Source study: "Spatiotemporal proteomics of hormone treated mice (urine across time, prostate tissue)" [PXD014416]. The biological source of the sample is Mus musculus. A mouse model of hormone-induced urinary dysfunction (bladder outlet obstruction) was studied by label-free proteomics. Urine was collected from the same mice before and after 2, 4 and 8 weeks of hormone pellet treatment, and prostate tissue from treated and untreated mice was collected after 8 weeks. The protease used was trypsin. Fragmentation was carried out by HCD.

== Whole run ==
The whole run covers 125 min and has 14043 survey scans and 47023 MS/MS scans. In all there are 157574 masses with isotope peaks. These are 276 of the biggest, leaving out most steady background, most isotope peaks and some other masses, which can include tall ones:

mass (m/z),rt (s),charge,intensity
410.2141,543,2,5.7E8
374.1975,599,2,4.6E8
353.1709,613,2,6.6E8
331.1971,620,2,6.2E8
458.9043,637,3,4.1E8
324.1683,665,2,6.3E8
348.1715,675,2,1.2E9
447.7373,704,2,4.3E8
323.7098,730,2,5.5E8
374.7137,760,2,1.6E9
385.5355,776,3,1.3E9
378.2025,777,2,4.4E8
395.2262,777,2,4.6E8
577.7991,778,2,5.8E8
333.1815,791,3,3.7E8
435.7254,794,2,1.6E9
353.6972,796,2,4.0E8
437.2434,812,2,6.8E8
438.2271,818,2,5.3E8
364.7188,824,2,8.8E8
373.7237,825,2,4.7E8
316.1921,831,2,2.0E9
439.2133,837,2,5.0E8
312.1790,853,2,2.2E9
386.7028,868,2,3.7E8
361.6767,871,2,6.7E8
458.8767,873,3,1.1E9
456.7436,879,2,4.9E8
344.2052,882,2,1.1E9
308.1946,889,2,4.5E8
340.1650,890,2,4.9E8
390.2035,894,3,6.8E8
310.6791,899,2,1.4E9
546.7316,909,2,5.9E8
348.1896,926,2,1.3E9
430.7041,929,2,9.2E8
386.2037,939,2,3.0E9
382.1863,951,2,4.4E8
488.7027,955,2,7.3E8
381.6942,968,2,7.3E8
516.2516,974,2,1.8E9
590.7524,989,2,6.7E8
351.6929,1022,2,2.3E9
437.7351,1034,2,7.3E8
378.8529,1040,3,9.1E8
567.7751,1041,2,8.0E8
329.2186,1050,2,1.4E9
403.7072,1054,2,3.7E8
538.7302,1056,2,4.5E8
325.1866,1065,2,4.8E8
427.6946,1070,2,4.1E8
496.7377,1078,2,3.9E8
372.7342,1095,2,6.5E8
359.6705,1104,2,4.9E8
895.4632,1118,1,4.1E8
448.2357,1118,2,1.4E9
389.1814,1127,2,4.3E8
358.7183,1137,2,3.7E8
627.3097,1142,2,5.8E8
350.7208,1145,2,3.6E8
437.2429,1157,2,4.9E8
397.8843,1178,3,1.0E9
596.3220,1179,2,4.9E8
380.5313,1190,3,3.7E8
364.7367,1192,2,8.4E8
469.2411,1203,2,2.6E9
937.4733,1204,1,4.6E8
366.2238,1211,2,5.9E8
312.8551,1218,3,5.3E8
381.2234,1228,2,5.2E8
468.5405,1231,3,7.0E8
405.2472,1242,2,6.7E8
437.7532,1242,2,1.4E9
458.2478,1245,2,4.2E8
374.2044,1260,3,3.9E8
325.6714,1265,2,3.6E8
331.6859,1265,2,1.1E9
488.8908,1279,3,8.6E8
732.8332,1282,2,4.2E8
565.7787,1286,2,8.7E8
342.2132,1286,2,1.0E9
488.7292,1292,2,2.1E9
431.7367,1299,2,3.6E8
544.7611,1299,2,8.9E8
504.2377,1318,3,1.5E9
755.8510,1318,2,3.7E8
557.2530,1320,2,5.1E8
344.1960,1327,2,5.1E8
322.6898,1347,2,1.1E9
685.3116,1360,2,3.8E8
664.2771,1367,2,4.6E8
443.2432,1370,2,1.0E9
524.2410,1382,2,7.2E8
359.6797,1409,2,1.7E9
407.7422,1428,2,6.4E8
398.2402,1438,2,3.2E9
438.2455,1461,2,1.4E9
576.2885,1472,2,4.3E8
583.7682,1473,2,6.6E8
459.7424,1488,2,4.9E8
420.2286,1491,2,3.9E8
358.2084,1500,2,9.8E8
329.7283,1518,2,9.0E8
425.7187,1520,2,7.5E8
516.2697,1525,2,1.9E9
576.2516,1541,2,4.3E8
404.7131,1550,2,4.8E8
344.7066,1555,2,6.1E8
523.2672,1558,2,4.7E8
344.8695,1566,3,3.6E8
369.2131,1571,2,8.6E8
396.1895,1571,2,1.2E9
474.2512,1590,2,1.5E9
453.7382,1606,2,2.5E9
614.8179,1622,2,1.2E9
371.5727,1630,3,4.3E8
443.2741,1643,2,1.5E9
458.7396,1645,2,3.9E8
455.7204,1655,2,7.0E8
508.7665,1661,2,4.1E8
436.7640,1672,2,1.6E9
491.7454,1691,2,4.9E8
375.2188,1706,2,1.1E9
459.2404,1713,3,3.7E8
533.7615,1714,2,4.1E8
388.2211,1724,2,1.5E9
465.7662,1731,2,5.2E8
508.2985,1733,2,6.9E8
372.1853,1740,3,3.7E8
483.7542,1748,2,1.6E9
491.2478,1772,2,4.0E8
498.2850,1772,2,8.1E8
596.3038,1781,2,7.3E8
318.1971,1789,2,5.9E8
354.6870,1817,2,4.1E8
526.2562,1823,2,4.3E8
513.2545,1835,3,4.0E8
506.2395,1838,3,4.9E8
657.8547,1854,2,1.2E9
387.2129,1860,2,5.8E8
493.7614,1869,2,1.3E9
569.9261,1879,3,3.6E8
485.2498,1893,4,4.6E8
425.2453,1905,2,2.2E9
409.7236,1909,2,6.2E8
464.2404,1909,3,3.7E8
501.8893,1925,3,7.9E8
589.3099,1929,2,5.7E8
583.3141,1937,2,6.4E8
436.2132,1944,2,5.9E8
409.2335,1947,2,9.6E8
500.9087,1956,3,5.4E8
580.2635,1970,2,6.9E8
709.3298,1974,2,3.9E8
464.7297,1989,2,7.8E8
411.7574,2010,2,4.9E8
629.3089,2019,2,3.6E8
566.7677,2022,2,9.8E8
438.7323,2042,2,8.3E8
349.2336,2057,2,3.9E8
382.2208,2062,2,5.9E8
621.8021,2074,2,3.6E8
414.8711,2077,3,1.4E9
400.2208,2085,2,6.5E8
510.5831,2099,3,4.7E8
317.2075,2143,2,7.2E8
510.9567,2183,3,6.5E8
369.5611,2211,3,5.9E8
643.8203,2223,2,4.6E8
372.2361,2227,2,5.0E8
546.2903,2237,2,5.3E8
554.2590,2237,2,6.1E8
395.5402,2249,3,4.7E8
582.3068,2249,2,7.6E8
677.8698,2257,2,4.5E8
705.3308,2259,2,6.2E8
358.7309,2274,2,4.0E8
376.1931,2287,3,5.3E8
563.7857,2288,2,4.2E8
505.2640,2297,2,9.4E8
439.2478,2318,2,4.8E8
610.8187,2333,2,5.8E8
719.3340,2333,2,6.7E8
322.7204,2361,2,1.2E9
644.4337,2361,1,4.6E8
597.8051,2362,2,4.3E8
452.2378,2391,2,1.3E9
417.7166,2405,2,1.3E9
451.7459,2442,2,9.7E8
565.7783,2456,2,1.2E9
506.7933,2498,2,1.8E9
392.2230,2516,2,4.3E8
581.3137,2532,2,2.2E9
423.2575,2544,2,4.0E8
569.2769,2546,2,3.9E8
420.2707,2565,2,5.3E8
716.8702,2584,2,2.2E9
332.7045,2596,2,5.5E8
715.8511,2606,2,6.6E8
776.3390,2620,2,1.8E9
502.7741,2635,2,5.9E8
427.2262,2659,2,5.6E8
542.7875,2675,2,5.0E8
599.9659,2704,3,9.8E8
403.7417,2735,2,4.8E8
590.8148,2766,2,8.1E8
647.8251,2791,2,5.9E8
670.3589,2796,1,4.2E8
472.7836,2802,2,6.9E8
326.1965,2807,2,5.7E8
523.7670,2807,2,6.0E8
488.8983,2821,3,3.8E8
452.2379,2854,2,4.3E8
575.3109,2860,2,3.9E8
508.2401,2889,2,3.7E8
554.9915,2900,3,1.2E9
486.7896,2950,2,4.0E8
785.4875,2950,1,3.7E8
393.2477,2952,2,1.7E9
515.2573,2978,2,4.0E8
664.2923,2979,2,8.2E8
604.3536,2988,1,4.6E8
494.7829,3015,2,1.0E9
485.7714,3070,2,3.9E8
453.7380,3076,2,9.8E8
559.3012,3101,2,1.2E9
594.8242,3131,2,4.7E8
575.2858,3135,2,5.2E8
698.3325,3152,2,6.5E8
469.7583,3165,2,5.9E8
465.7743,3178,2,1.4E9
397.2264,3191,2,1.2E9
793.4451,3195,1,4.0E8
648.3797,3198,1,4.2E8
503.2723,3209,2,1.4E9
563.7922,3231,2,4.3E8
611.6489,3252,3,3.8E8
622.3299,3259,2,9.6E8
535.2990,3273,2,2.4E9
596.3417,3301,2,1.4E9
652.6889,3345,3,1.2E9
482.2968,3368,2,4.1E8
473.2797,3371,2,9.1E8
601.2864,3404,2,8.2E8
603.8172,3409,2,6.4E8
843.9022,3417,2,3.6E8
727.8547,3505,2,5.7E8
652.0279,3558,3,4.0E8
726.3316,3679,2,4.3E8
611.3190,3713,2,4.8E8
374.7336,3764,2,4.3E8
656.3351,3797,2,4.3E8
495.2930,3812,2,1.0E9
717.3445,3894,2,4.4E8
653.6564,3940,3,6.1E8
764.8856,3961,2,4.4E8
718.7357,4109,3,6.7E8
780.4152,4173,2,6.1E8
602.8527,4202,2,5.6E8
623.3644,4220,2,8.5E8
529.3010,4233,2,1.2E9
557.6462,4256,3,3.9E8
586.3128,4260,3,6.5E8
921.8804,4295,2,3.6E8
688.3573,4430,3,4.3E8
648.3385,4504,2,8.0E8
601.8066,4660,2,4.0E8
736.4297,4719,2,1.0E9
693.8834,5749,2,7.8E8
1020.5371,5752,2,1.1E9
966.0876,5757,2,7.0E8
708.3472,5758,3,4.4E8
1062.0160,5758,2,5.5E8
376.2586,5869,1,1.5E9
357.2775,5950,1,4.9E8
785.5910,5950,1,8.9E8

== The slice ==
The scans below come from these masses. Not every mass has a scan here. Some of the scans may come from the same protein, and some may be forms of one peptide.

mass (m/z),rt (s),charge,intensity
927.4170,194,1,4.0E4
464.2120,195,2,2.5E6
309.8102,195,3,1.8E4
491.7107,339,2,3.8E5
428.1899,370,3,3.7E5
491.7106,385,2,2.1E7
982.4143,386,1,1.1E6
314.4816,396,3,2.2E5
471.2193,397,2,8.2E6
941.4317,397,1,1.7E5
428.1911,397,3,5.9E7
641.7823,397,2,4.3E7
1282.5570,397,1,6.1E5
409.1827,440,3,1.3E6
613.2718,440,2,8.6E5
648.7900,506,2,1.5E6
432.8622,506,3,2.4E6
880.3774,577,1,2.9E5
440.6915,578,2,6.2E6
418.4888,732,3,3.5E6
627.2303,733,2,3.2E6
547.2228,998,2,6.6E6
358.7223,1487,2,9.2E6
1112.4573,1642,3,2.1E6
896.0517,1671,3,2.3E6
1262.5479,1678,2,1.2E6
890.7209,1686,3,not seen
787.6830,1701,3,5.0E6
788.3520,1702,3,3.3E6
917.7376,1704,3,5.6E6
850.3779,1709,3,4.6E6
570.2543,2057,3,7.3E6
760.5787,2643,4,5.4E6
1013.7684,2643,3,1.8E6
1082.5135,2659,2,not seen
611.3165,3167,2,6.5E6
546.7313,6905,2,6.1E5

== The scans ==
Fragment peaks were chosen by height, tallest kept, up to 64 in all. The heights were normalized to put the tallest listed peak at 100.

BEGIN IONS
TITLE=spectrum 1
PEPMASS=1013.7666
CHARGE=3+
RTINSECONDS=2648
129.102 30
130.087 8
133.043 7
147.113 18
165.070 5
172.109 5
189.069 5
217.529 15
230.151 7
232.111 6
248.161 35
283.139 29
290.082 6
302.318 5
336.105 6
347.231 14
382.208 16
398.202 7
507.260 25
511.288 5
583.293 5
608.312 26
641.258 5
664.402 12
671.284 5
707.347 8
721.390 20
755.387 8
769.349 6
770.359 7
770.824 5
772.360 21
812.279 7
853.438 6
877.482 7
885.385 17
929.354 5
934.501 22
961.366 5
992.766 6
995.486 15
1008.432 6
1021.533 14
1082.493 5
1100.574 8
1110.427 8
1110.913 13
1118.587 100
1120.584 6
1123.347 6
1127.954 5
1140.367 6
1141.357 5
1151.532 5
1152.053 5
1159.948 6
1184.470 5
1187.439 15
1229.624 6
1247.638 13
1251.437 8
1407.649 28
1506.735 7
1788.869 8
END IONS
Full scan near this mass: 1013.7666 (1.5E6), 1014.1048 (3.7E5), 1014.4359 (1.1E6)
Proposed peptide: GMM(+15.99)C(+57.02)QDHSC(+57.02)KPGQVC(+57.02)EPSGGVLTC(+57.02)VTK
Confidence: 0.90
Alternative assignments: GM(+15.99)MC(+57.02)QDHSC(+57.02)KPGQVC(+57.02)EPSGGVLTC(+57.02)VTK (confidence 0.10)
Annotated peaks (first sequence):
129.102 → y1-H2O+
130.087 → y1-NH3+
133.043 → immonium C(cam)
147.113 → y1+
189.069 → b2+
230.151 → y2-H2O+
248.161 → y2+
283.139 → int(PGQ)
290.082 → int(C(+57.02)E)
336.105 → b3+
347.231 → y3+
382.208 → int(PGQV)
398.202 → int(PSGGV)
507.260 → y4+
511.288 → int(PSGGVL)
608.312 → y5+
671.284 → int(PGQVC(+57.02)E)
721.390 → y6+
812.279 → b7-CH4SO+
877.482 → y8+
934.501 → y9+
961.366 → b16++
1021.533 → y10+
1100.574 → y11-H2O+
1110.427 → b20++
1118.587 → y11+
1123.347 → b9+
1159.948 → b21++
1187.439 → b10-CH4SO+
1229.624 → y12-H2O+
1247.638 → y12+
1251.437 → b10+
1407.649 → y13+
1506.735 → y14+
1788.869 → y17+

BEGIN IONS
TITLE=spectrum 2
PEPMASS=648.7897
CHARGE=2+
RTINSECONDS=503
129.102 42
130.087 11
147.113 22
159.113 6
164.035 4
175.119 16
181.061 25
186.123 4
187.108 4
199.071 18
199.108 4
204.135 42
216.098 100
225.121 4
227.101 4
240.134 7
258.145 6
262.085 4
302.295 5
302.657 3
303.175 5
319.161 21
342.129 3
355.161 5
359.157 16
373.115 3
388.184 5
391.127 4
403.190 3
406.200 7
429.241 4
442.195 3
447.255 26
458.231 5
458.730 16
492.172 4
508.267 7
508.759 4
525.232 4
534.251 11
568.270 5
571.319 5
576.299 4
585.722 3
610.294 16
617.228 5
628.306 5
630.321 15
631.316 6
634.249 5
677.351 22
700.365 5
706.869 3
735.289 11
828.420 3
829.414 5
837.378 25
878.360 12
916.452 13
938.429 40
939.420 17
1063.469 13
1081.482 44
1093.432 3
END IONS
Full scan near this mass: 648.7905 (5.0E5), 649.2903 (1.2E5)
Proposed peptide: SQE(+14.02)TC(+57.02)TEKDGK
Confidence: 0.90
Annotated peaks:
129.102 → y1-H2O+
130.087 → y1-NH3+
147.113 → y1+
186.123 → y2-H2O+
187.108 → y2-NH3+
199.071 → b2-NH3+
204.135 → y2+
216.098 → b2+
240.134 → int(EK-H2O)
258.145 → int(EK)
262.085 → int(TC(+57.02))
319.161 → y3+
342.129 → b3-NH3+
359.157 → b3+
373.115 → int(C(+57.02)TE-H2O)
391.127 → int(C(+57.02)TE)
429.241 → y4-H2O+
442.195 → b4-H2O+
447.255 → y4+
492.172 → int(TC(+57.02)TE)
576.299 → y5+
677.351 → y6+
837.378 → y7+
938.429 → y8+
1063.469 → y9-H2O+
1081.482 → y9+

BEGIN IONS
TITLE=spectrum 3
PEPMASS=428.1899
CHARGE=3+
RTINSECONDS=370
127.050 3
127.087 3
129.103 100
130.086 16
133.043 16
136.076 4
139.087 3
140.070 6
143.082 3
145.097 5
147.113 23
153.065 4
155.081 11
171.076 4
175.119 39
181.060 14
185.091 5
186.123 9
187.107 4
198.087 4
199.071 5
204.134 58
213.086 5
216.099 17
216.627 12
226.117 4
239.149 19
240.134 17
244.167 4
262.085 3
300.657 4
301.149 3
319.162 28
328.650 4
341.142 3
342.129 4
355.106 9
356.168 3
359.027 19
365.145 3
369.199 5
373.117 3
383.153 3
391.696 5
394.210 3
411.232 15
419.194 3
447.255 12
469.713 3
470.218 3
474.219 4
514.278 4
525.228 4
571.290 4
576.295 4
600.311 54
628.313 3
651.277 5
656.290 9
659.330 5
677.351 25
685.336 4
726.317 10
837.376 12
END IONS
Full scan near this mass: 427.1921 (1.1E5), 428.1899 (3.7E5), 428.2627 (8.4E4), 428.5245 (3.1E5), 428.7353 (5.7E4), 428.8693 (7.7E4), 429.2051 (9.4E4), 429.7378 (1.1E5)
Relative to scan 2, the neutral mass is about 14.02 Da lighter. The peaks in common include that scan's b2+, y1+, y2+, y3+, y4+, y5+, y6+ and y7+.
Proposed peptide: SQETC(+57.02)TEKDGK
Confidence: 0.99
Annotated peaks:
129.103 → y1-H2O+
130.086 → y1-NH3+
133.043 → immonium C(cam)
147.113 → y1+
186.123 → y2-H2O+
187.107 → y2-NH3+
198.087 → b2-H2O+
199.071 → b2-NH3+
204.134 → y2+
216.099 → b2+
301.149 → y3-H2O+
319.162 → y3+
419.194 → y7++
447.255 → y4+
469.713 → y8++
470.218 → y8++ M+1
474.219 → int(TEKD)
525.228 → y9-H2O++
576.295 → y5+
659.330 → y6-H2O+
677.351 → y6+
837.376 → y7+

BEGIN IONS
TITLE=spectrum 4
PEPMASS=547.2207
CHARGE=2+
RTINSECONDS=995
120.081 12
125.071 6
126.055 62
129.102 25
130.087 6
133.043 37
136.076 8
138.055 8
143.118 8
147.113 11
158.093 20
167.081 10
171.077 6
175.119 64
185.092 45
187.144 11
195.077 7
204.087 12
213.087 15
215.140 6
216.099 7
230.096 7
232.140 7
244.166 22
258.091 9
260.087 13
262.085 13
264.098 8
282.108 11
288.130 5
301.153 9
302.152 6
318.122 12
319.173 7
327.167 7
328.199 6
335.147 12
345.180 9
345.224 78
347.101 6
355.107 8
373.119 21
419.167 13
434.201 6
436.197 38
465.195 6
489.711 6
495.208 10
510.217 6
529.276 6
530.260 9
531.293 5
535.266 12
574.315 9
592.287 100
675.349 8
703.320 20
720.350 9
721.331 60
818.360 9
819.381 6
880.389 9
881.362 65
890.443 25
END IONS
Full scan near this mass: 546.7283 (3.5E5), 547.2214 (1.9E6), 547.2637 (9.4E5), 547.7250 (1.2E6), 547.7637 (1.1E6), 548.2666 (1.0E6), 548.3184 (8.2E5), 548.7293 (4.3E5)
Proposed peptide: DPC(+57.02)Q(+0.98)GVTC(+57.02)R
Confidence: 0.99
Annotated peaks:
133.043 → immonium C(cam)
158.093 → y1-NH3+
175.119 → y1+
185.092 → a2+
195.077 → b2-H2O+
213.087 → b2+
230.096 → int(PC(+57.02)-CO)
258.091 → int(PC(+57.02))
262.085 → int(TC(+57.02))
318.122 → y2-NH3+
335.147 → y2+
347.101 → int(C(+57.02)Q(+0.98)G)
355.107 → b3-H2O+
373.119 → b3+
419.167 → y3-NH3+
436.197 → y3+
489.711 → y8++
535.266 → y4+
592.287 → y5+
703.320 → y6-H2O+
721.331 → y6+
881.362 → y7+

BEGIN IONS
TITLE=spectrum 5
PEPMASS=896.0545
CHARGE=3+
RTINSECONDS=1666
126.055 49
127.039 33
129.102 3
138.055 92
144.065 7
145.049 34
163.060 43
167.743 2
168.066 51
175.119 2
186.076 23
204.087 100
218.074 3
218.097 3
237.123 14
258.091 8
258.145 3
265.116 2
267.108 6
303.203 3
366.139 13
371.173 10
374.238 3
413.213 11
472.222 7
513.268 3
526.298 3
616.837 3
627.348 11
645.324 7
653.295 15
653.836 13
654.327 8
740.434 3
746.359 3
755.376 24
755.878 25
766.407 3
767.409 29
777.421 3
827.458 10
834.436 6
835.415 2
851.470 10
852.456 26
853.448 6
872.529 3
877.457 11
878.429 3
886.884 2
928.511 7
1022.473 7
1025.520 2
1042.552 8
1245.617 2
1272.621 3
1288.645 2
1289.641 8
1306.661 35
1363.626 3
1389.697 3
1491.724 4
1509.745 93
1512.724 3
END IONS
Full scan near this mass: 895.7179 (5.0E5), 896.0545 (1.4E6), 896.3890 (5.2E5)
Proposed peptide: TYN(+1378.48)TSITIHEK selected as M+1
Confidence: 0.90
Annotated peaks:
129.102 → y1-H2O+
138.055 → ox HexNAc fragment
144.065 → ox HexNAc fragment
168.066 → ox HexNAc-2H2O
186.076 → ox HexNAc-H2O
204.087 → ox HexNAc
237.123 → a2+
258.145 → y2-H2O+
265.116 → b2+
267.108 → int(HE)
366.139 → ox HexHexNAc
413.213 → y3+
513.268 → y9-NH3++
526.298 → y4+
627.348 → y5+
653.836 → Y0++
740.434 → y6+
755.376 → Y1++
755.878 → Y1++ M+1
827.458 → y7+
928.511 → y8+
1025.520 → y9-NH3+
1042.552 → y9+
1306.661 → Y0+
1509.745 → Y1+

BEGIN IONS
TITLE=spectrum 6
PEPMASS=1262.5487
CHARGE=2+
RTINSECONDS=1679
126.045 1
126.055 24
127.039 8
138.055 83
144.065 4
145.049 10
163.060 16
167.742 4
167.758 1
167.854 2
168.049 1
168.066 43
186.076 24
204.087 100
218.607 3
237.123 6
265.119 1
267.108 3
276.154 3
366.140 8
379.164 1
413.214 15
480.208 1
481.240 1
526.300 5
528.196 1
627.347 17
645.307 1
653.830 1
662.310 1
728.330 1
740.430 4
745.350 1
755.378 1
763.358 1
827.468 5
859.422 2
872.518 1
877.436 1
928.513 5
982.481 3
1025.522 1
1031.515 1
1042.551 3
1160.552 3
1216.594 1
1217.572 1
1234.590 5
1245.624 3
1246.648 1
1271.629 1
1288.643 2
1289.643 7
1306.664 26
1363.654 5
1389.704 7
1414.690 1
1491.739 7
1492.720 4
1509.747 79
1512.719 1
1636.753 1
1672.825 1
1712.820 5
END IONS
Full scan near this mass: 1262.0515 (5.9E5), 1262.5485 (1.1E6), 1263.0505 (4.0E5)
Proposed peptide: TYN(+1216.42)TSITIHEK selected as M+1
Confidence: 0.90
Annotated peaks:
138.055 → ox HexNAc fragment
144.065 → ox HexNAc fragment
168.066 → ox HexNAc-2H2O
186.076 → ox HexNAc-H2O
204.087 → ox HexNAc
237.123 → a2+
265.119 → b2+
267.108 → int(HE)
276.154 → y2+
366.140 → ox HexHexNAc
379.164 → b3+
413.214 → y3+
480.208 → b4+
481.240 → int(TIHE)
526.300 → y4+
528.196 → ox Hex2HexNAc
627.347 → y5+
653.830 → Y0++
662.310 → b6-H2O+
740.430 → y6+
755.378 → Y1++
763.358 → b7-H2O+
827.468 → y7+
877.436 → b8-NH3+
928.513 → y8+
1025.522 → y9-NH3+
1031.515 → b9+
1042.551 → y9+
1160.552 → b10+
1306.664 → Y0+
1509.747 → Y1+
1712.820 → Y2+

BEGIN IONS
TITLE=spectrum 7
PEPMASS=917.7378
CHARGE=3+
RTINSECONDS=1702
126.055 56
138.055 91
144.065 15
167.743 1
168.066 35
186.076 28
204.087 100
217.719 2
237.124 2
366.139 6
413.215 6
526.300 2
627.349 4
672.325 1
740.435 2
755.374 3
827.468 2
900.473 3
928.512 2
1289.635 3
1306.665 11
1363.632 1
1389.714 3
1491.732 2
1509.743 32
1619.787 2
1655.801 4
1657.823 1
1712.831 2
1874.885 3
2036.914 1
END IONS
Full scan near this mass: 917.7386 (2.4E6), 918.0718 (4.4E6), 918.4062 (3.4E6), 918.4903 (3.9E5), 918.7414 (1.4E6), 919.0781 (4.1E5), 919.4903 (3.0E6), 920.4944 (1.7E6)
Proposed peptide: TYN(+1444.53)TSITIHEK
Confidence: 0.90
Annotated peaks:
138.055 → ox HexNAc fragment
144.065 → ox HexNAc fragment
168.066 → ox HexNAc-2H2O
186.076 → ox HexNAc-H2O
204.087 → ox HexNAc
237.124 → a2+
366.139 → ox HexHexNAc
413.215 → y3+
526.300 → y4+
627.349 → y5+
740.435 → y6+
755.374 → Y1++
827.468 → y7+
928.512 → y8+
1306.665 → Y0+
1509.743 → Y1+
1655.801 → Y1+Fuc+
1712.831 → Y2+
1874.885 → Y3+
2036.914 → Y4+

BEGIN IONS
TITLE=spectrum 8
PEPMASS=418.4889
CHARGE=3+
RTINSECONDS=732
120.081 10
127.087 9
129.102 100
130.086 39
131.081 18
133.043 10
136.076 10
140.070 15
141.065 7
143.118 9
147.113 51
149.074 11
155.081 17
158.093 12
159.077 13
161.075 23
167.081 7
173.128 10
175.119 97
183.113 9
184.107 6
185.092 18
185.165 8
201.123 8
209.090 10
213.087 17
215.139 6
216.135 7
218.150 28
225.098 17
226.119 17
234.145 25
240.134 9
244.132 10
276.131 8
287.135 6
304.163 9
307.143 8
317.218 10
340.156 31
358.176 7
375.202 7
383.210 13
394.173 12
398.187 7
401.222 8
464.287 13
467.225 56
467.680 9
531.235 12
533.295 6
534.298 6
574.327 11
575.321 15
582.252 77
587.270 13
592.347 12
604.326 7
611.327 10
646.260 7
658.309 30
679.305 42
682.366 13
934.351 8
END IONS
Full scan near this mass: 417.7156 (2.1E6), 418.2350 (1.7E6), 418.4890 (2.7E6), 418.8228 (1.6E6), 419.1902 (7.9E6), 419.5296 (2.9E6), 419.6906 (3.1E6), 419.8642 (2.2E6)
Proposed peptide: GMMC(+57.02)QDHSC(+57.02)K
Confidence: 0.90
Annotated peaks:
129.102 → y1-H2O+
130.086 → y1-NH3+
133.043 → immonium C(cam)
147.113 → y1+
161.075 → a2+
307.143 → y2+
394.173 → y3+
467.680 → y7++
531.235 → y4+
646.260 → y5+
934.351 → y7+

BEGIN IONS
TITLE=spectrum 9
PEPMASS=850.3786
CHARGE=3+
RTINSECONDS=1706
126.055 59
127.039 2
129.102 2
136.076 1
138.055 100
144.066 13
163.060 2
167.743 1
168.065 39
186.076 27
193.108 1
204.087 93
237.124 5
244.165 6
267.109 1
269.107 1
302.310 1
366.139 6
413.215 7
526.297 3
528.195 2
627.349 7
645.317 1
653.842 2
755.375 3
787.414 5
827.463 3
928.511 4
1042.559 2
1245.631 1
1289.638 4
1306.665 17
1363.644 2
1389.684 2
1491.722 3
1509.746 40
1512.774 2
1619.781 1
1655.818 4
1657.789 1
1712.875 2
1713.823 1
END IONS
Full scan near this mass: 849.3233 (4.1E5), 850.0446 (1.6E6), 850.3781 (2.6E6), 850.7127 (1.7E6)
Proposed peptide: TYN(+1241.45)TSITIHEK selected as M+1
Confidence: 0.90
Annotated peaks:
129.102 → y1-H2O+
136.076 → immonium Y
138.055 → ox HexNAc fragment
144.066 → ox HexNAc fragment
168.065 → ox HexNAc-2H2O
186.076 → ox HexNAc-H2O
204.087 → ox HexNAc
237.124 → a2+
267.109 → int(HE)
366.139 → ox HexHexNAc
413.215 → y3+
526.297 → y4+
528.195 → ox Hex2HexNAc
627.349 → y5+
653.842 → Y0++
755.375 → Y1++
827.463 → y7+
928.511 → y8+
1042.559 → y9+
1306.665 → Y0+
1509.746 → Y1+
1655.818 → Y1+Fuc+

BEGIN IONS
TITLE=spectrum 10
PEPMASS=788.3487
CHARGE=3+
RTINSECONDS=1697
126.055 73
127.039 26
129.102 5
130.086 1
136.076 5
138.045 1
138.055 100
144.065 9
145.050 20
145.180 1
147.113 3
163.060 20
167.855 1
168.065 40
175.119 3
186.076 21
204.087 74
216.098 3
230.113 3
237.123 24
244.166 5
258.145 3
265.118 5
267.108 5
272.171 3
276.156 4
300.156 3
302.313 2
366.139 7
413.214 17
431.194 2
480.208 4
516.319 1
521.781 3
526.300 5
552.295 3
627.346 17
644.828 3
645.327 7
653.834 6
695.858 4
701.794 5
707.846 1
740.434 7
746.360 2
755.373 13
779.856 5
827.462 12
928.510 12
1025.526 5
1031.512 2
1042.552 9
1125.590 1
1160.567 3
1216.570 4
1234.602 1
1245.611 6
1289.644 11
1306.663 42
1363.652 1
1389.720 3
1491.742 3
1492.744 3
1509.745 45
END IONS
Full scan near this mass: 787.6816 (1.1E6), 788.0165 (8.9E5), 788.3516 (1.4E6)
Proposed peptide: TYN(+1054.37)TSITIHEK selected as M+2
Confidence: 0.90
Annotated peaks:
129.102 → y1-H2O+
130.086 → y1-NH3+
136.076 → immonium Y
138.055 → ox HexNAc fragment
144.065 → ox HexNAc fragment
147.113 → y1+
168.065 → ox HexNAc-2H2O
186.076 → ox HexNAc-H2O
204.087 → ox HexNAc
216.098 → int(NT)
237.123 → a2+
258.145 → y2-H2O+
265.118 → b2+
267.108 → int(HE)
276.156 → y2+
366.139 → ox HexHexNAc
413.214 → y3+
480.208 → b4+
521.781 → y9++
526.300 → y4+
627.346 → y5+
653.834 → Y0++
740.434 → y6+
755.373 → Y1++
827.462 → y7+
928.510 → y8+
1025.526 → y9-NH3+
1031.512 → b9+
1042.552 → y9+
1160.567 → b10+
1306.663 → Y0+
1509.745 → Y1+

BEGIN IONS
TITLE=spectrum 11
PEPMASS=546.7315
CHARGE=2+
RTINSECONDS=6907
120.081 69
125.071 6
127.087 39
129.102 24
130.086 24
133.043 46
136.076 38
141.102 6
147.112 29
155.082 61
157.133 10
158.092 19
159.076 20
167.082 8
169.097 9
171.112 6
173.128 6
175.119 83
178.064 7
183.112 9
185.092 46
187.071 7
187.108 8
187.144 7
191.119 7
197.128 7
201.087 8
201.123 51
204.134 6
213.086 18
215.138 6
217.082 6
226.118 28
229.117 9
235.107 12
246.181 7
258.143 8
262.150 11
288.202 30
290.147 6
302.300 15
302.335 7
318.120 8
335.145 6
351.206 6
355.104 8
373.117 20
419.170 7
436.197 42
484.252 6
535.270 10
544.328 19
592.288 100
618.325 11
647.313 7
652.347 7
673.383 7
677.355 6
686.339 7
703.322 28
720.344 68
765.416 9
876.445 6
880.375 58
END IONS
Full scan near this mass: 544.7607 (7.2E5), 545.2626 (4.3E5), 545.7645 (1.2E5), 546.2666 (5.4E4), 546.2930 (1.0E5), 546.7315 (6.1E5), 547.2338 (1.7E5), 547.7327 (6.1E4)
Relative to scan 4, this peptide measures about 0.98 Da lighter. Shared peaks include scan 4's b2+, b3+, y1+, y2+, y3+, y4+ and y5+. Shifted by that mass: that scan's y6+ to 720.344, y7+ to 880.375.
Proposed peptide: DPC(+57.02)QGVTC(+57.02)R
Confidence: 0.99
Annotated peaks:
133.043 → immonium C(cam)
158.092 → y1-NH3+
173.128 → int(VT-CO)
175.119 → y1+
183.112 → int(VT-H2O)
185.092 → a2+
201.123 → int(VT)
213.086 → b2+
258.143 → int(GVT)
318.120 → y2-NH3+
335.145 → y2+
355.104 → b3-H2O+
373.117 → b3+
419.170 → y3-NH3+
436.197 → y3+
535.270 → y4+
592.288 → y5+
703.322 → y6-NH3+
720.344 → y6+
880.375 → y7+

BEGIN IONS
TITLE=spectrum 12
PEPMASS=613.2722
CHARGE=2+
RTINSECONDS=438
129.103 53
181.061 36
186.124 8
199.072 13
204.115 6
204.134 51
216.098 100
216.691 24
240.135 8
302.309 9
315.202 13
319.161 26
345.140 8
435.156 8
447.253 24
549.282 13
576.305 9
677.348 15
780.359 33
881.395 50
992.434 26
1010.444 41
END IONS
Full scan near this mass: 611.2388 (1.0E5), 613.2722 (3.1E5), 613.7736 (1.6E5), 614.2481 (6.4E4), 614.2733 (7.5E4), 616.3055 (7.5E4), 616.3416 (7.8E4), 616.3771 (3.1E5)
Relative to scan 3, the neutral mass is about 57.02 Da lighter. Shared peaks include scan 3's b2+, y2+, y3+, y4+, y5+ and y6+. Moved by the same mass: that scan's y7+ to 780.359.
Proposed peptide: SQETCTEKDGK
Confidence: 0.99
Annotated peaks:
129.103 → y1-H2O+
186.124 → y2-H2O+
199.072 → b2-NH3+
204.134 → y2+
216.098 → b2+
319.161 → y3+
345.140 → b3+
435.156 → int(ETCT)
447.253 → y4+
576.305 → y5+
677.348 → y6+
780.359 → y7+
881.395 → y8+
992.434 → y9-H2O+
1010.444 → y9+

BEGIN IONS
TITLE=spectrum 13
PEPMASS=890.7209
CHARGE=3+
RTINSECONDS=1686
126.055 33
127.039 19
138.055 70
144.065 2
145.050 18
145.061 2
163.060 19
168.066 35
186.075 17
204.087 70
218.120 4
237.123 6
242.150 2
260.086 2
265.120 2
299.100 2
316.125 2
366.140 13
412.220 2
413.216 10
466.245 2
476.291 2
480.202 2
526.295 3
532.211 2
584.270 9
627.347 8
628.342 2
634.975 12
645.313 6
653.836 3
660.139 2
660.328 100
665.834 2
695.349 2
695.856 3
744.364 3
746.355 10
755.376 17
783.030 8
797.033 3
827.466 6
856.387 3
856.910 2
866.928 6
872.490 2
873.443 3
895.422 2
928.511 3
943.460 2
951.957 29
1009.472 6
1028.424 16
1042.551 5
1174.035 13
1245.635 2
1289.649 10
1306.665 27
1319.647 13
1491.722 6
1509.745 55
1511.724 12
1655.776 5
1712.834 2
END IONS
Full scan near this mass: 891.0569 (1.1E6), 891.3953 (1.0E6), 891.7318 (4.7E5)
Proposed peptide: TYNTSITIHEK, glycosylated (about 1362 Da of glycan, composition uncertain), taking the precursor as the M+1 isotope peak
Confidence: 0.90
Annotated peaks:
138.055 → ox HexNAc fragment
144.065 → ox HexNAc fragment
168.066 → ox HexNAc-2H2O
186.075 → ox HexNAc-H2O
204.087 → ox HexNAc
237.123 → a2+
265.120 → b2+
366.140 → ox HexHexNAc
413.216 → y3+
480.202 → b4+
526.295 → y4+
627.347 → y5+
653.836 → Y0++
755.376 → Y1++
827.466 → y7+
856.910 → Y2++
928.511 → y8+
1042.551 → y9+
1306.665 → Y0+
1509.745 → Y1+
1655.776 → Y1+Fuc+
1712.834 → Y2+

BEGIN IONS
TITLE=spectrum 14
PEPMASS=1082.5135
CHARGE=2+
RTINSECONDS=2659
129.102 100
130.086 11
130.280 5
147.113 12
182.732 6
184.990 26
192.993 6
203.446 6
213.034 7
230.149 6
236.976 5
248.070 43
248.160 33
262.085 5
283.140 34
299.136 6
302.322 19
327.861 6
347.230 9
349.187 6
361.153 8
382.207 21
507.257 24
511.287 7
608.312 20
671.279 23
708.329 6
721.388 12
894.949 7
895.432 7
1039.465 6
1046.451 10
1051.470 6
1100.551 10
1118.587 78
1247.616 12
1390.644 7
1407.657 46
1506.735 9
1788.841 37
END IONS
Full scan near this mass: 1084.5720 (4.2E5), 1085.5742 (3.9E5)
Against scan 1, the neutral mass is about 875.27 Da lighter. The peaks in common include scan 1's y4+, y5+, y6+, y11+, y12+, y13+, y14+ and y17+.
Proposed peptide: SC(+57.02)KPGQVC(+57.02)EPSGGVLTC(+57.02)VTK
Confidence: 0.99
Annotated peaks:
129.102 → y1-H2O+
130.086 → y1-NH3+
147.113 → y1+
230.149 → y2-H2O+
248.070 → b2+
248.160 → y2+
262.085 → int(TC(+57.02))
283.140 → int(PGQ)
299.136 → int(PSGG)
347.230 → y3+
361.153 → int(TC(+57.02)V)
382.207 → int(PGQV)
507.257 → y4+
511.287 → int(PSGGVL)
608.312 → y5+
671.279 → int(PGQVC(+57.02)E)
721.388 → y6+
894.949 → y17++
1046.451 → b9+
1118.587 → y11+
1247.616 → y12+
1390.644 → y13-NH3+
1407.657 → y13+
1506.735 → y14+
1788.841 → y17+

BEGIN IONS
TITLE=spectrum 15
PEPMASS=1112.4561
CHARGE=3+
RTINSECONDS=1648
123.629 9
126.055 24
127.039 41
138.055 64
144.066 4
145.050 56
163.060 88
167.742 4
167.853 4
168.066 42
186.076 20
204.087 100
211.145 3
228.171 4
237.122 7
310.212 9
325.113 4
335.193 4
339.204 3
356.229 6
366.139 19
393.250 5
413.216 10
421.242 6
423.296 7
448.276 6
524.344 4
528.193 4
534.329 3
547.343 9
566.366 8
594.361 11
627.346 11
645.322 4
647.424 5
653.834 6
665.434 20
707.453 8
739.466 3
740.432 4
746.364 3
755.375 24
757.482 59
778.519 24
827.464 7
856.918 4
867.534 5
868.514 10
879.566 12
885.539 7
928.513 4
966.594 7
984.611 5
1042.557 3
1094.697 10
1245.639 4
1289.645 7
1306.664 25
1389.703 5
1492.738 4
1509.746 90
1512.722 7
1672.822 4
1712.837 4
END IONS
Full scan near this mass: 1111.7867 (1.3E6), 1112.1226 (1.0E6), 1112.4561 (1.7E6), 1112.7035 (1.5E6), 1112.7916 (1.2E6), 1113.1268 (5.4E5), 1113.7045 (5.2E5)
Proposed peptide: TYN(+2026.69)TSITIHEK selected as M+2
Confidence: 0.90
Annotated peaks:
138.055 → ox HexNAc fragment
144.066 → ox HexNAc fragment
168.066 → ox HexNAc-2H2O
186.076 → ox HexNAc-H2O
204.087 → ox HexNAc
237.122 → a2+
366.139 → ox HexHexNAc
413.216 → y3+
528.193 → ox Hex2HexNAc
627.346 → y5+
653.834 → Y0++
740.432 → y6+
755.375 → Y1++
827.464 → y7+
856.918 → Y2++
928.513 → y8+
1042.557 → y9+
1306.664 → Y0+
1509.746 → Y1+
1712.837 → Y2+

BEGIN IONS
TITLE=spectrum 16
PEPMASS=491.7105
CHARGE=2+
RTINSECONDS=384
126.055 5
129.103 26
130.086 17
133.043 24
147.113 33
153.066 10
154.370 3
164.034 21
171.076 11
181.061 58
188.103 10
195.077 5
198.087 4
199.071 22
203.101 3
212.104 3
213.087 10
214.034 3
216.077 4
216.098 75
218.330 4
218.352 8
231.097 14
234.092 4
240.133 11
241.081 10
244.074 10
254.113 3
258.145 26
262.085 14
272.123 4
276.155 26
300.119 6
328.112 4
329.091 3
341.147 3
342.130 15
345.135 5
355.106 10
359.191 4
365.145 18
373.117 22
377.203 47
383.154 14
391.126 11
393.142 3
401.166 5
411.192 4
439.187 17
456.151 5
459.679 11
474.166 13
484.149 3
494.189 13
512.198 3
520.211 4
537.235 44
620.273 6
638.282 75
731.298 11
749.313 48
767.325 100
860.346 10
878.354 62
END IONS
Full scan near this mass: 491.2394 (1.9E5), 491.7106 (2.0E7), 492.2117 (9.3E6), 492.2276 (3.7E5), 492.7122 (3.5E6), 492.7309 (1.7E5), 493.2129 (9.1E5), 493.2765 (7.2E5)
Against scan 12, this peptide measures about 243.12 Da lighter. Shared peaks include that scan's b2+. Shifted by that mass: scan 12's y7+ to 537.235 (y4+ here), y8+ to 638.282 (y5+ here), y9+ to 767.325 (y6+ here).
Proposed peptide: SQETC(+57.02)TEK
Confidence: 0.99
Annotated peaks:
129.103 → y1-H2O+
130.086 → y1-NH3+
133.043 → immonium C(cam)
147.113 → y1+
188.103 → a2+
198.087 → b2-H2O+
199.071 → b2-NH3+
203.101 → int(ET-CO)
213.087 → int(ET-H2O)
216.098 → b2+
231.097 → int(ET)
234.092 → int(TC(+57.02)-CO)
244.074 → int(TC(+57.02)-H2O)
258.145 → y2-H2O+
262.085 → int(TC(+57.02))
276.155 → y2+
328.112 → b3-NH3+
359.191 → y3-H2O+
373.117 → int(ETC(+57.02)-H2O)
377.203 → y3+
391.126 → int(ETC(+57.02))
439.187 → y7-H2O++
520.211 → y4-NH3+
537.235 → y4+
620.273 → y5-H2O+
638.282 → y5+
749.313 → y6-H2O+
767.325 → y6+
878.354 → y7-NH3+

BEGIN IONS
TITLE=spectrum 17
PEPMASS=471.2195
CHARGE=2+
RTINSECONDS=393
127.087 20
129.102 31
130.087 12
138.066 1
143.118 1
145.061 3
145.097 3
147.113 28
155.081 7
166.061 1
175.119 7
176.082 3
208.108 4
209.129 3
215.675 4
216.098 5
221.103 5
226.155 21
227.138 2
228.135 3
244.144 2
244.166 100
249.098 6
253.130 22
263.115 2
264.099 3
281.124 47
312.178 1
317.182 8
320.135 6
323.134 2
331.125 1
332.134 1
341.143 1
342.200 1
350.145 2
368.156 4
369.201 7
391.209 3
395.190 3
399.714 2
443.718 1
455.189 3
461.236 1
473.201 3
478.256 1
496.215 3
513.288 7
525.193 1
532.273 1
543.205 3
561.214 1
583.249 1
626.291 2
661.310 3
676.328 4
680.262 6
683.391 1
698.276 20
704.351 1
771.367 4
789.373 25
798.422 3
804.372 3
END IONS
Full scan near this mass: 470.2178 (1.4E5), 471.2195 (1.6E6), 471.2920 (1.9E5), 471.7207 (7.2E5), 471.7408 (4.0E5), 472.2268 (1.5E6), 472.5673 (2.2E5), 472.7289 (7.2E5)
Proposed peptide: HE(+14.02)SQSDPK
Confidence: 0.90
Annotated peaks:
129.102 → y1-H2O+
130.087 → y1-NH3+
147.113 → y1+
216.098 → int(SQ)
226.155 → y2-H2O+
227.138 → y2-NH3+
244.166 → y2+
253.130 → a2+
263.115 → b2-H2O+
281.124 → b2+
331.125 → int(QSD)
350.145 → b3-H2O+
368.156 → b3+
496.215 → b4+
583.249 → b5+
661.310 → y6+
680.262 → b6-H2O+
698.276 → b6+
804.372 → y7+

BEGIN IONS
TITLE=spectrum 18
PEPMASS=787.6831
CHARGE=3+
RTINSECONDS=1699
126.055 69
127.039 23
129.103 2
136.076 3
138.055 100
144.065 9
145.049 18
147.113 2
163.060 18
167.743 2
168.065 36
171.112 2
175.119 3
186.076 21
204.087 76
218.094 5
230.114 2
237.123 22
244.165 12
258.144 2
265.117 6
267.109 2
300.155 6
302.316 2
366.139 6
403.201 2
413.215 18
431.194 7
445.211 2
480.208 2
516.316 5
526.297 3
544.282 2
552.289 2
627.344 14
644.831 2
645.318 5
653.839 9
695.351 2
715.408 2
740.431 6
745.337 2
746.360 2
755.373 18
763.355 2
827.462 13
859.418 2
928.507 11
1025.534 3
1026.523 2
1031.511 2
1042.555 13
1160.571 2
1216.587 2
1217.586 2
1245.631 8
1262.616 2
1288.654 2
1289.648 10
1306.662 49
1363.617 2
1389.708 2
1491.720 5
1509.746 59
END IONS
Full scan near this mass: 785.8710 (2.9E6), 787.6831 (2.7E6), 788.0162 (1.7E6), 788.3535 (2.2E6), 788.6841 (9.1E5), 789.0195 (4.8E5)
Proposed peptide: TYN(+1054.37)TSITIHEK
Confidence: 0.90
Annotated peaks:
129.103 → y1-H2O+
136.076 → immonium Y
138.055 → ox HexNAc fragment
144.065 → ox HexNAc fragment
147.113 → y1+
168.065 → ox HexNAc-2H2O
186.076 → ox HexNAc-H2O
204.087 → ox HexNAc
237.123 → a2+
258.144 → y2-H2O+
265.117 → b2+
267.109 → int(HE)
366.139 → ox HexHexNAc
413.215 → y3+
480.208 → b4+
526.297 → y4+
627.344 → y5+
653.839 → Y0++
740.431 → y6+
755.373 → Y1++
763.355 → b7-H2O+
827.462 → y7+
928.507 → y8+
1025.534 → y9-NH3+
1031.511 → b9+
1042.555 → y9+
1160.571 → b10+
1306.662 → Y0+
1509.746 → Y1+

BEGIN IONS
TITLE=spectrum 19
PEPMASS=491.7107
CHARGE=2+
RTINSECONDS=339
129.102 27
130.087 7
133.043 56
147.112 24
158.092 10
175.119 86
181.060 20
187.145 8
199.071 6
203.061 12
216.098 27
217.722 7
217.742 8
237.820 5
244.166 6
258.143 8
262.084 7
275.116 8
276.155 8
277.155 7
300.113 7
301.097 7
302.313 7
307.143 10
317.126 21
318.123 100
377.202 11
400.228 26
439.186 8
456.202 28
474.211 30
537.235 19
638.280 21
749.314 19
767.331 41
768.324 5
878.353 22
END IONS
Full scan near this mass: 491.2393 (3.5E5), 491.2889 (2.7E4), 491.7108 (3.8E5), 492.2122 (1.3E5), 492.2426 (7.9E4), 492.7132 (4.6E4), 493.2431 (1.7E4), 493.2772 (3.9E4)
Same precursor as scan 16. Shared peaks include that scan's b2+, y1+, y2+, y3+, y4+, y5+ and y6+.
Proposed peptide: SQETC(+57.02)TEK
Confidence: 0.99
Annotated peaks:
129.102 → y1-H2O+
130.087 → y1-NH3+
133.043 → immonium C(cam)
147.112 → y1+
199.071 → b2-NH3+
216.098 → b2+
258.143 → y2-H2O+
276.155 → y2+
377.202 → y3+
439.186 → y7-H2O++
537.235 → y4+
638.280 → y5+
749.314 → y6-H2O+
767.331 → y6+
878.353 → y7-NH3+

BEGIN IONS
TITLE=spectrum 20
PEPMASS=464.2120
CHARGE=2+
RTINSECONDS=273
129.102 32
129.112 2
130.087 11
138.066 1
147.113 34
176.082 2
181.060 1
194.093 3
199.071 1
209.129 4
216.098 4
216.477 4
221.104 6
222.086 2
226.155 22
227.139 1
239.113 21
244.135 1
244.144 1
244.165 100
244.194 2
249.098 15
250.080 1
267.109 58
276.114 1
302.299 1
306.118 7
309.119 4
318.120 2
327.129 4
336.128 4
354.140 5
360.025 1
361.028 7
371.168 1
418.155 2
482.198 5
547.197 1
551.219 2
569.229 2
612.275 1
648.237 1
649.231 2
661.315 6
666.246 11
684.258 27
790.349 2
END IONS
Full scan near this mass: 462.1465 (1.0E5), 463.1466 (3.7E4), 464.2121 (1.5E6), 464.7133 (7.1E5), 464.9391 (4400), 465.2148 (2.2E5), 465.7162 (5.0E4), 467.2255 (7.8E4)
Relative to scan 17, this peptide measures about 14.01 Da lighter. Recurring here: that scan's y1+, y2+ and y6+. Moved by the same mass: scan 17's b2+ to 267.109, b3+ to 354.140, b4+ to 482.198, b5+ to 569.229, b6+ to 684.258.
Proposed peptide: HESQSDPK
Confidence: 0.99
Annotated peaks:
129.102 → y1-H2O+
130.087 → y1-NH3+
147.113 → y1+
216.098 → int(SQ)
226.155 → y2-H2O+
227.139 → y2-NH3+
239.113 → a2+
244.165 → y2+
249.098 → b2-H2O+
267.109 → b2+
276.114 → b5-H2O++
336.128 → b3-H2O+
354.140 → b3+
418.155 → int(SQSD)
482.198 → b4+
551.219 → b5-H2O+
569.229 → b5+
661.315 → y6+
666.246 → b6-H2O+
684.258 → b6+
790.349 → y7+

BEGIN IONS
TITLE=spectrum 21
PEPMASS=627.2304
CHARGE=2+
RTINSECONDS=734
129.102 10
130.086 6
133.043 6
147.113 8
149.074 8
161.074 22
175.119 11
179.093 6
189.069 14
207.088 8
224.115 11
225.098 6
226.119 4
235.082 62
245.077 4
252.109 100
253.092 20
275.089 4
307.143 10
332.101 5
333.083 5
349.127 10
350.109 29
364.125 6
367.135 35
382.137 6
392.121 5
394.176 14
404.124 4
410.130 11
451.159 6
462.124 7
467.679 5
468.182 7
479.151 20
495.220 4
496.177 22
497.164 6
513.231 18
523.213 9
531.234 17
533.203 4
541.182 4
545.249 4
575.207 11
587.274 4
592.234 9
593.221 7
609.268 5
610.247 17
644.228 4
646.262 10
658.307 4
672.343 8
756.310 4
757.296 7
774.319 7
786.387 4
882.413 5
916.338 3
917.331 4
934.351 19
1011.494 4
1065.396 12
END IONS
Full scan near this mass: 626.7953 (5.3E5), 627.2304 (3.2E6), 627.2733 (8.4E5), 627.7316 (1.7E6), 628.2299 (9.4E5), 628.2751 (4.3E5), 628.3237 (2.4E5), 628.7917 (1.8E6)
The same neutral mass as scan 8, in a different charge state and at about the same time. Recurring here: that scan's y1+, y2+, y3+, y4+, y5+, y7+ and y7++.
Proposed peptide: GMMC(+57.02)QDHSC(+57.02)K
Confidence: 0.99
Annotated peaks:
129.102 → y1-H2O+
130.086 → y1-NH3+
133.043 → immonium C(cam)
147.113 → y1+
161.074 → a2+
189.069 → b2+
307.143 → y2+
394.176 → y3+
404.124 → int(C(+57.02)QD)
467.679 → y7++
468.182 → int(QDHS)
531.234 → y4+
533.203 → y8++
541.182 → int(C(+57.02)QDH)
646.262 → y5+
756.310 → y6-H2O+
757.296 → y6-NH3+
774.319 → y6+
916.338 → y7-H2O+
917.331 → y7-NH3+
934.351 → y7+
1065.396 → y8+

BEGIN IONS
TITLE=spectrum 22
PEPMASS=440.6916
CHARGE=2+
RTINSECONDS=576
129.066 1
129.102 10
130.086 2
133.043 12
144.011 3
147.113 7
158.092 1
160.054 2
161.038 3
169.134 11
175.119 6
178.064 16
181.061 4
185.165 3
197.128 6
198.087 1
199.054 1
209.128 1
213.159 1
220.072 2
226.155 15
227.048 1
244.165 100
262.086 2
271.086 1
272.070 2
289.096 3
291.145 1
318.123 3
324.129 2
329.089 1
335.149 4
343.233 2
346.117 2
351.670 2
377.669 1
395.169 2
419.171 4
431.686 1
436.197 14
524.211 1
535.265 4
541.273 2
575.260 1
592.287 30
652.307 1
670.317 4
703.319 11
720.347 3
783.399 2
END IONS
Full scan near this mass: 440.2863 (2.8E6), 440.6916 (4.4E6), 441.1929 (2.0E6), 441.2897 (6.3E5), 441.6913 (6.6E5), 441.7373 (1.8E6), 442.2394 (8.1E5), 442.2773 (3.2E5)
Compared with scan 11, this peptide measures about 212.08 Da lighter. The peaks in common include scan 11's y1+, y2+, y3+, y4+, y5+ and y6+.
Proposed peptide: C(+57.02)QGVTC(+57.02)R
Confidence: 0.99
Annotated peaks:
133.043 → a1+
158.092 → y1-NH3+
175.119 → y1+
271.086 → b2-H2O+
272.070 → b2-NH3+
289.096 → b2+
318.123 → a3+
329.089 → b3-NH3+
335.149 → y2+
346.117 → b3+
351.670 → y6-H2O++
419.171 → y3-NH3+
431.686 → p-H2O++
436.197 → y3+
535.265 → y4+
575.260 → y5-NH3+
592.287 → y5+
703.319 → y6-NH3+
720.347 → y6+

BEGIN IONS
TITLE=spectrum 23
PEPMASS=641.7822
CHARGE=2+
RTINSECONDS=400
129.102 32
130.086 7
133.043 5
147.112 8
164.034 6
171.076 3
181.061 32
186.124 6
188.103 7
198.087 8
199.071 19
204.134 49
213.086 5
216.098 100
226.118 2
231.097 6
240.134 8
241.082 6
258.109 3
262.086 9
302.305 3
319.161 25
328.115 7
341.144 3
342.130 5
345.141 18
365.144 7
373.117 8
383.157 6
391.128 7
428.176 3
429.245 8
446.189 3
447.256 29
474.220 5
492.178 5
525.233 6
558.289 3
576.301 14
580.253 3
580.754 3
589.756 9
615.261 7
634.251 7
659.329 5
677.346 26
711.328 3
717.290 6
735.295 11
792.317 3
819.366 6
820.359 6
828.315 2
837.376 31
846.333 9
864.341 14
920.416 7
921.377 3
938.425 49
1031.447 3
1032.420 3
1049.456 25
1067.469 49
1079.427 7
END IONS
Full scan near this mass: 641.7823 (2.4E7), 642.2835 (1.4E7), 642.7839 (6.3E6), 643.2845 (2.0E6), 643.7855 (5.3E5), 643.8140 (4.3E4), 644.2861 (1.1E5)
Same neutral mass as scan 3, in a different charge state. Recurring here: that scan's b2+, y1+, y2+, y3+, y4+, y5+, y6+ and y7+.
Proposed peptide: SQETC(+57.02)TEKDGK
Confidence: 0.99
Annotated peaks:
129.102 → y1-H2O+
130.086 → y1-NH3+
133.043 → immonium C(cam)
147.112 → y1+
186.124 → y2-H2O+
188.103 → a2+
198.087 → b2-H2O+
199.071 → b2-NH3+
204.134 → y2+
213.086 → int(ET-H2O)
216.098 → b2+
231.097 → int(ET)
258.109 → int(QE)
262.086 → int(TC(+57.02))
319.161 → y3+
328.115 → b3-NH3+
345.141 → b3+
373.117 → int(ETC(+57.02)-H2O)
391.128 → int(ETC(+57.02))
428.176 → b4-H2O+
429.245 → y4-H2O+
446.189 → b4+
447.256 → y4+
474.220 → int(TEKD)
492.178 → int(ETC(+57.02)T)
525.233 → y9-H2O++
558.289 → y5-H2O+
576.301 → y5+
589.756 → y10-NH3++
659.329 → y6-H2O+
677.346 → y6+
819.366 → y7-H2O+
820.359 → y7-NH3+
837.376 → y7+
920.416 → y8-H2O+
938.425 → y8+
1049.456 → y9-H2O+
1067.469 → y9+
1079.427 → b9+

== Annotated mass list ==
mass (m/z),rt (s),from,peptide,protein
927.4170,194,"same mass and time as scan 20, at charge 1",HESQSDPK,Fcgbpl1
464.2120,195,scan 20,HESQSDPK,Fcgbpl1
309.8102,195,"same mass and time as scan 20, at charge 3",HESQSDPK,Fcgbpl1
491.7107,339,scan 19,SQETC(+57.02)TEK,Fcgbpl1
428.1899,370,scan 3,SQETC(+57.02)TEKDGK,Fcgbpl1
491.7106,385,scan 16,SQETC(+57.02)TEK,Fcgbpl1
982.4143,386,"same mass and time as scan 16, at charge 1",SQETC(+57.02)TEK,Fcgbpl1
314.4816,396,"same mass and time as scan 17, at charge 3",HE(+14.02)SQSDPK,Fcgbpl1
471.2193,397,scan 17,HE(+14.02)SQSDPK,Fcgbpl1
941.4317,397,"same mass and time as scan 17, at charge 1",HE(+14.02)SQSDPK,Fcgbpl1
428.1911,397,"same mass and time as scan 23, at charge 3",SQETC(+57.02)TEKDGK,Fcgbpl1
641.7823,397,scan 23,SQETC(+57.02)TEKDGK,Fcgbpl1
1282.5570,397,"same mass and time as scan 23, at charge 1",SQETC(+57.02)TEKDGK,Fcgbpl1
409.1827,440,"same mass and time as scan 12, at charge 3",SQETCTEKDGK,Fcgbpl1
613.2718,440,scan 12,SQETCTEKDGK,Fcgbpl1
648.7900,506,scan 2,SQE(+14.02)TC(+57.02)TEKDGK,Fcgbpl1
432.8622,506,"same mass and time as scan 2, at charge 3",SQE(+14.02)TC(+57.02)TEKDGK,Fcgbpl1
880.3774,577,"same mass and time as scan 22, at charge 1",C(+57.02)QGVTC(+57.02)R,Fcgbpl1
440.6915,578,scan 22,C(+57.02)QGVTC(+57.02)R,Fcgbpl1
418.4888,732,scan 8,GMMC(+57.02)QDHSC(+57.02)K,Fcgbpl1
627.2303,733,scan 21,GMMC(+57.02)QDHSC(+57.02)K,Fcgbpl1
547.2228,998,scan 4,DPC(+57.02)Q(+0.98)GVTC(+57.02)R,Fcgbpl1
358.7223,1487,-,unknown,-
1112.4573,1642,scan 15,TYN(+2026.69)TSITIHEK selected as M+2,Fcgbpl1
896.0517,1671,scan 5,TYN(+1378.48)TSITIHEK selected as M+1,Fcgbpl1
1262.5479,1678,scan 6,TYN(+1216.42)TSITIHEK selected as M+1,Fcgbpl1
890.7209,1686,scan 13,"TYNTSITIHEK plus an N-glycan near 1362 Da; its composition is open, taking the precursor as the M+1 isotope peak",Fcgbpl1
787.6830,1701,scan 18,TYN(+1054.37)TSITIHEK,Fcgbpl1
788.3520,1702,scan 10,TYN(+1054.37)TSITIHEK selected as M+2,Fcgbpl1
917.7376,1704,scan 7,TYN(+1444.53)TSITIHEK,Fcgbpl1
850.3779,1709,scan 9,TYN(+1241.45)TSITIHEK selected as M+1,Fcgbpl1
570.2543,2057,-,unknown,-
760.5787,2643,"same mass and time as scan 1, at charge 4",GMM(+15.99)C(+57.02)QDHSC(+57.02)KPGQVC(+57.02)EPSGGVLTC(+57.02)VTK (site uncertain),Fcgbpl1
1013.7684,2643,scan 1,GMM(+15.99)C(+57.02)QDHSC(+57.02)KPGQVC(+57.02)EPSGGVLTC(+57.02)VTK (site uncertain),Fcgbpl1
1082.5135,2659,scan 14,SC(+57.02)KPGQVC(+57.02)EPSGGVLTC(+57.02)VTK,Fcgbpl1
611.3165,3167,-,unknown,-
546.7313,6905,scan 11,DPC(+57.02)QGVTC(+57.02)R,Fcgbpl1

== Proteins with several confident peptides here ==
- Scans 1, 2, 3, 4, 5, 6, 7, 8, 9, 10, 11, 12, 13, 14, 15, 16, 17, 18, 19, 20, 21, 22 and 23: 9 peptides of Mucin-2 (Fcgbpl1, E9PVG8). These scans cover residues 1195-1241, 1300-1307 and 1318-1328 of its 2581 residues.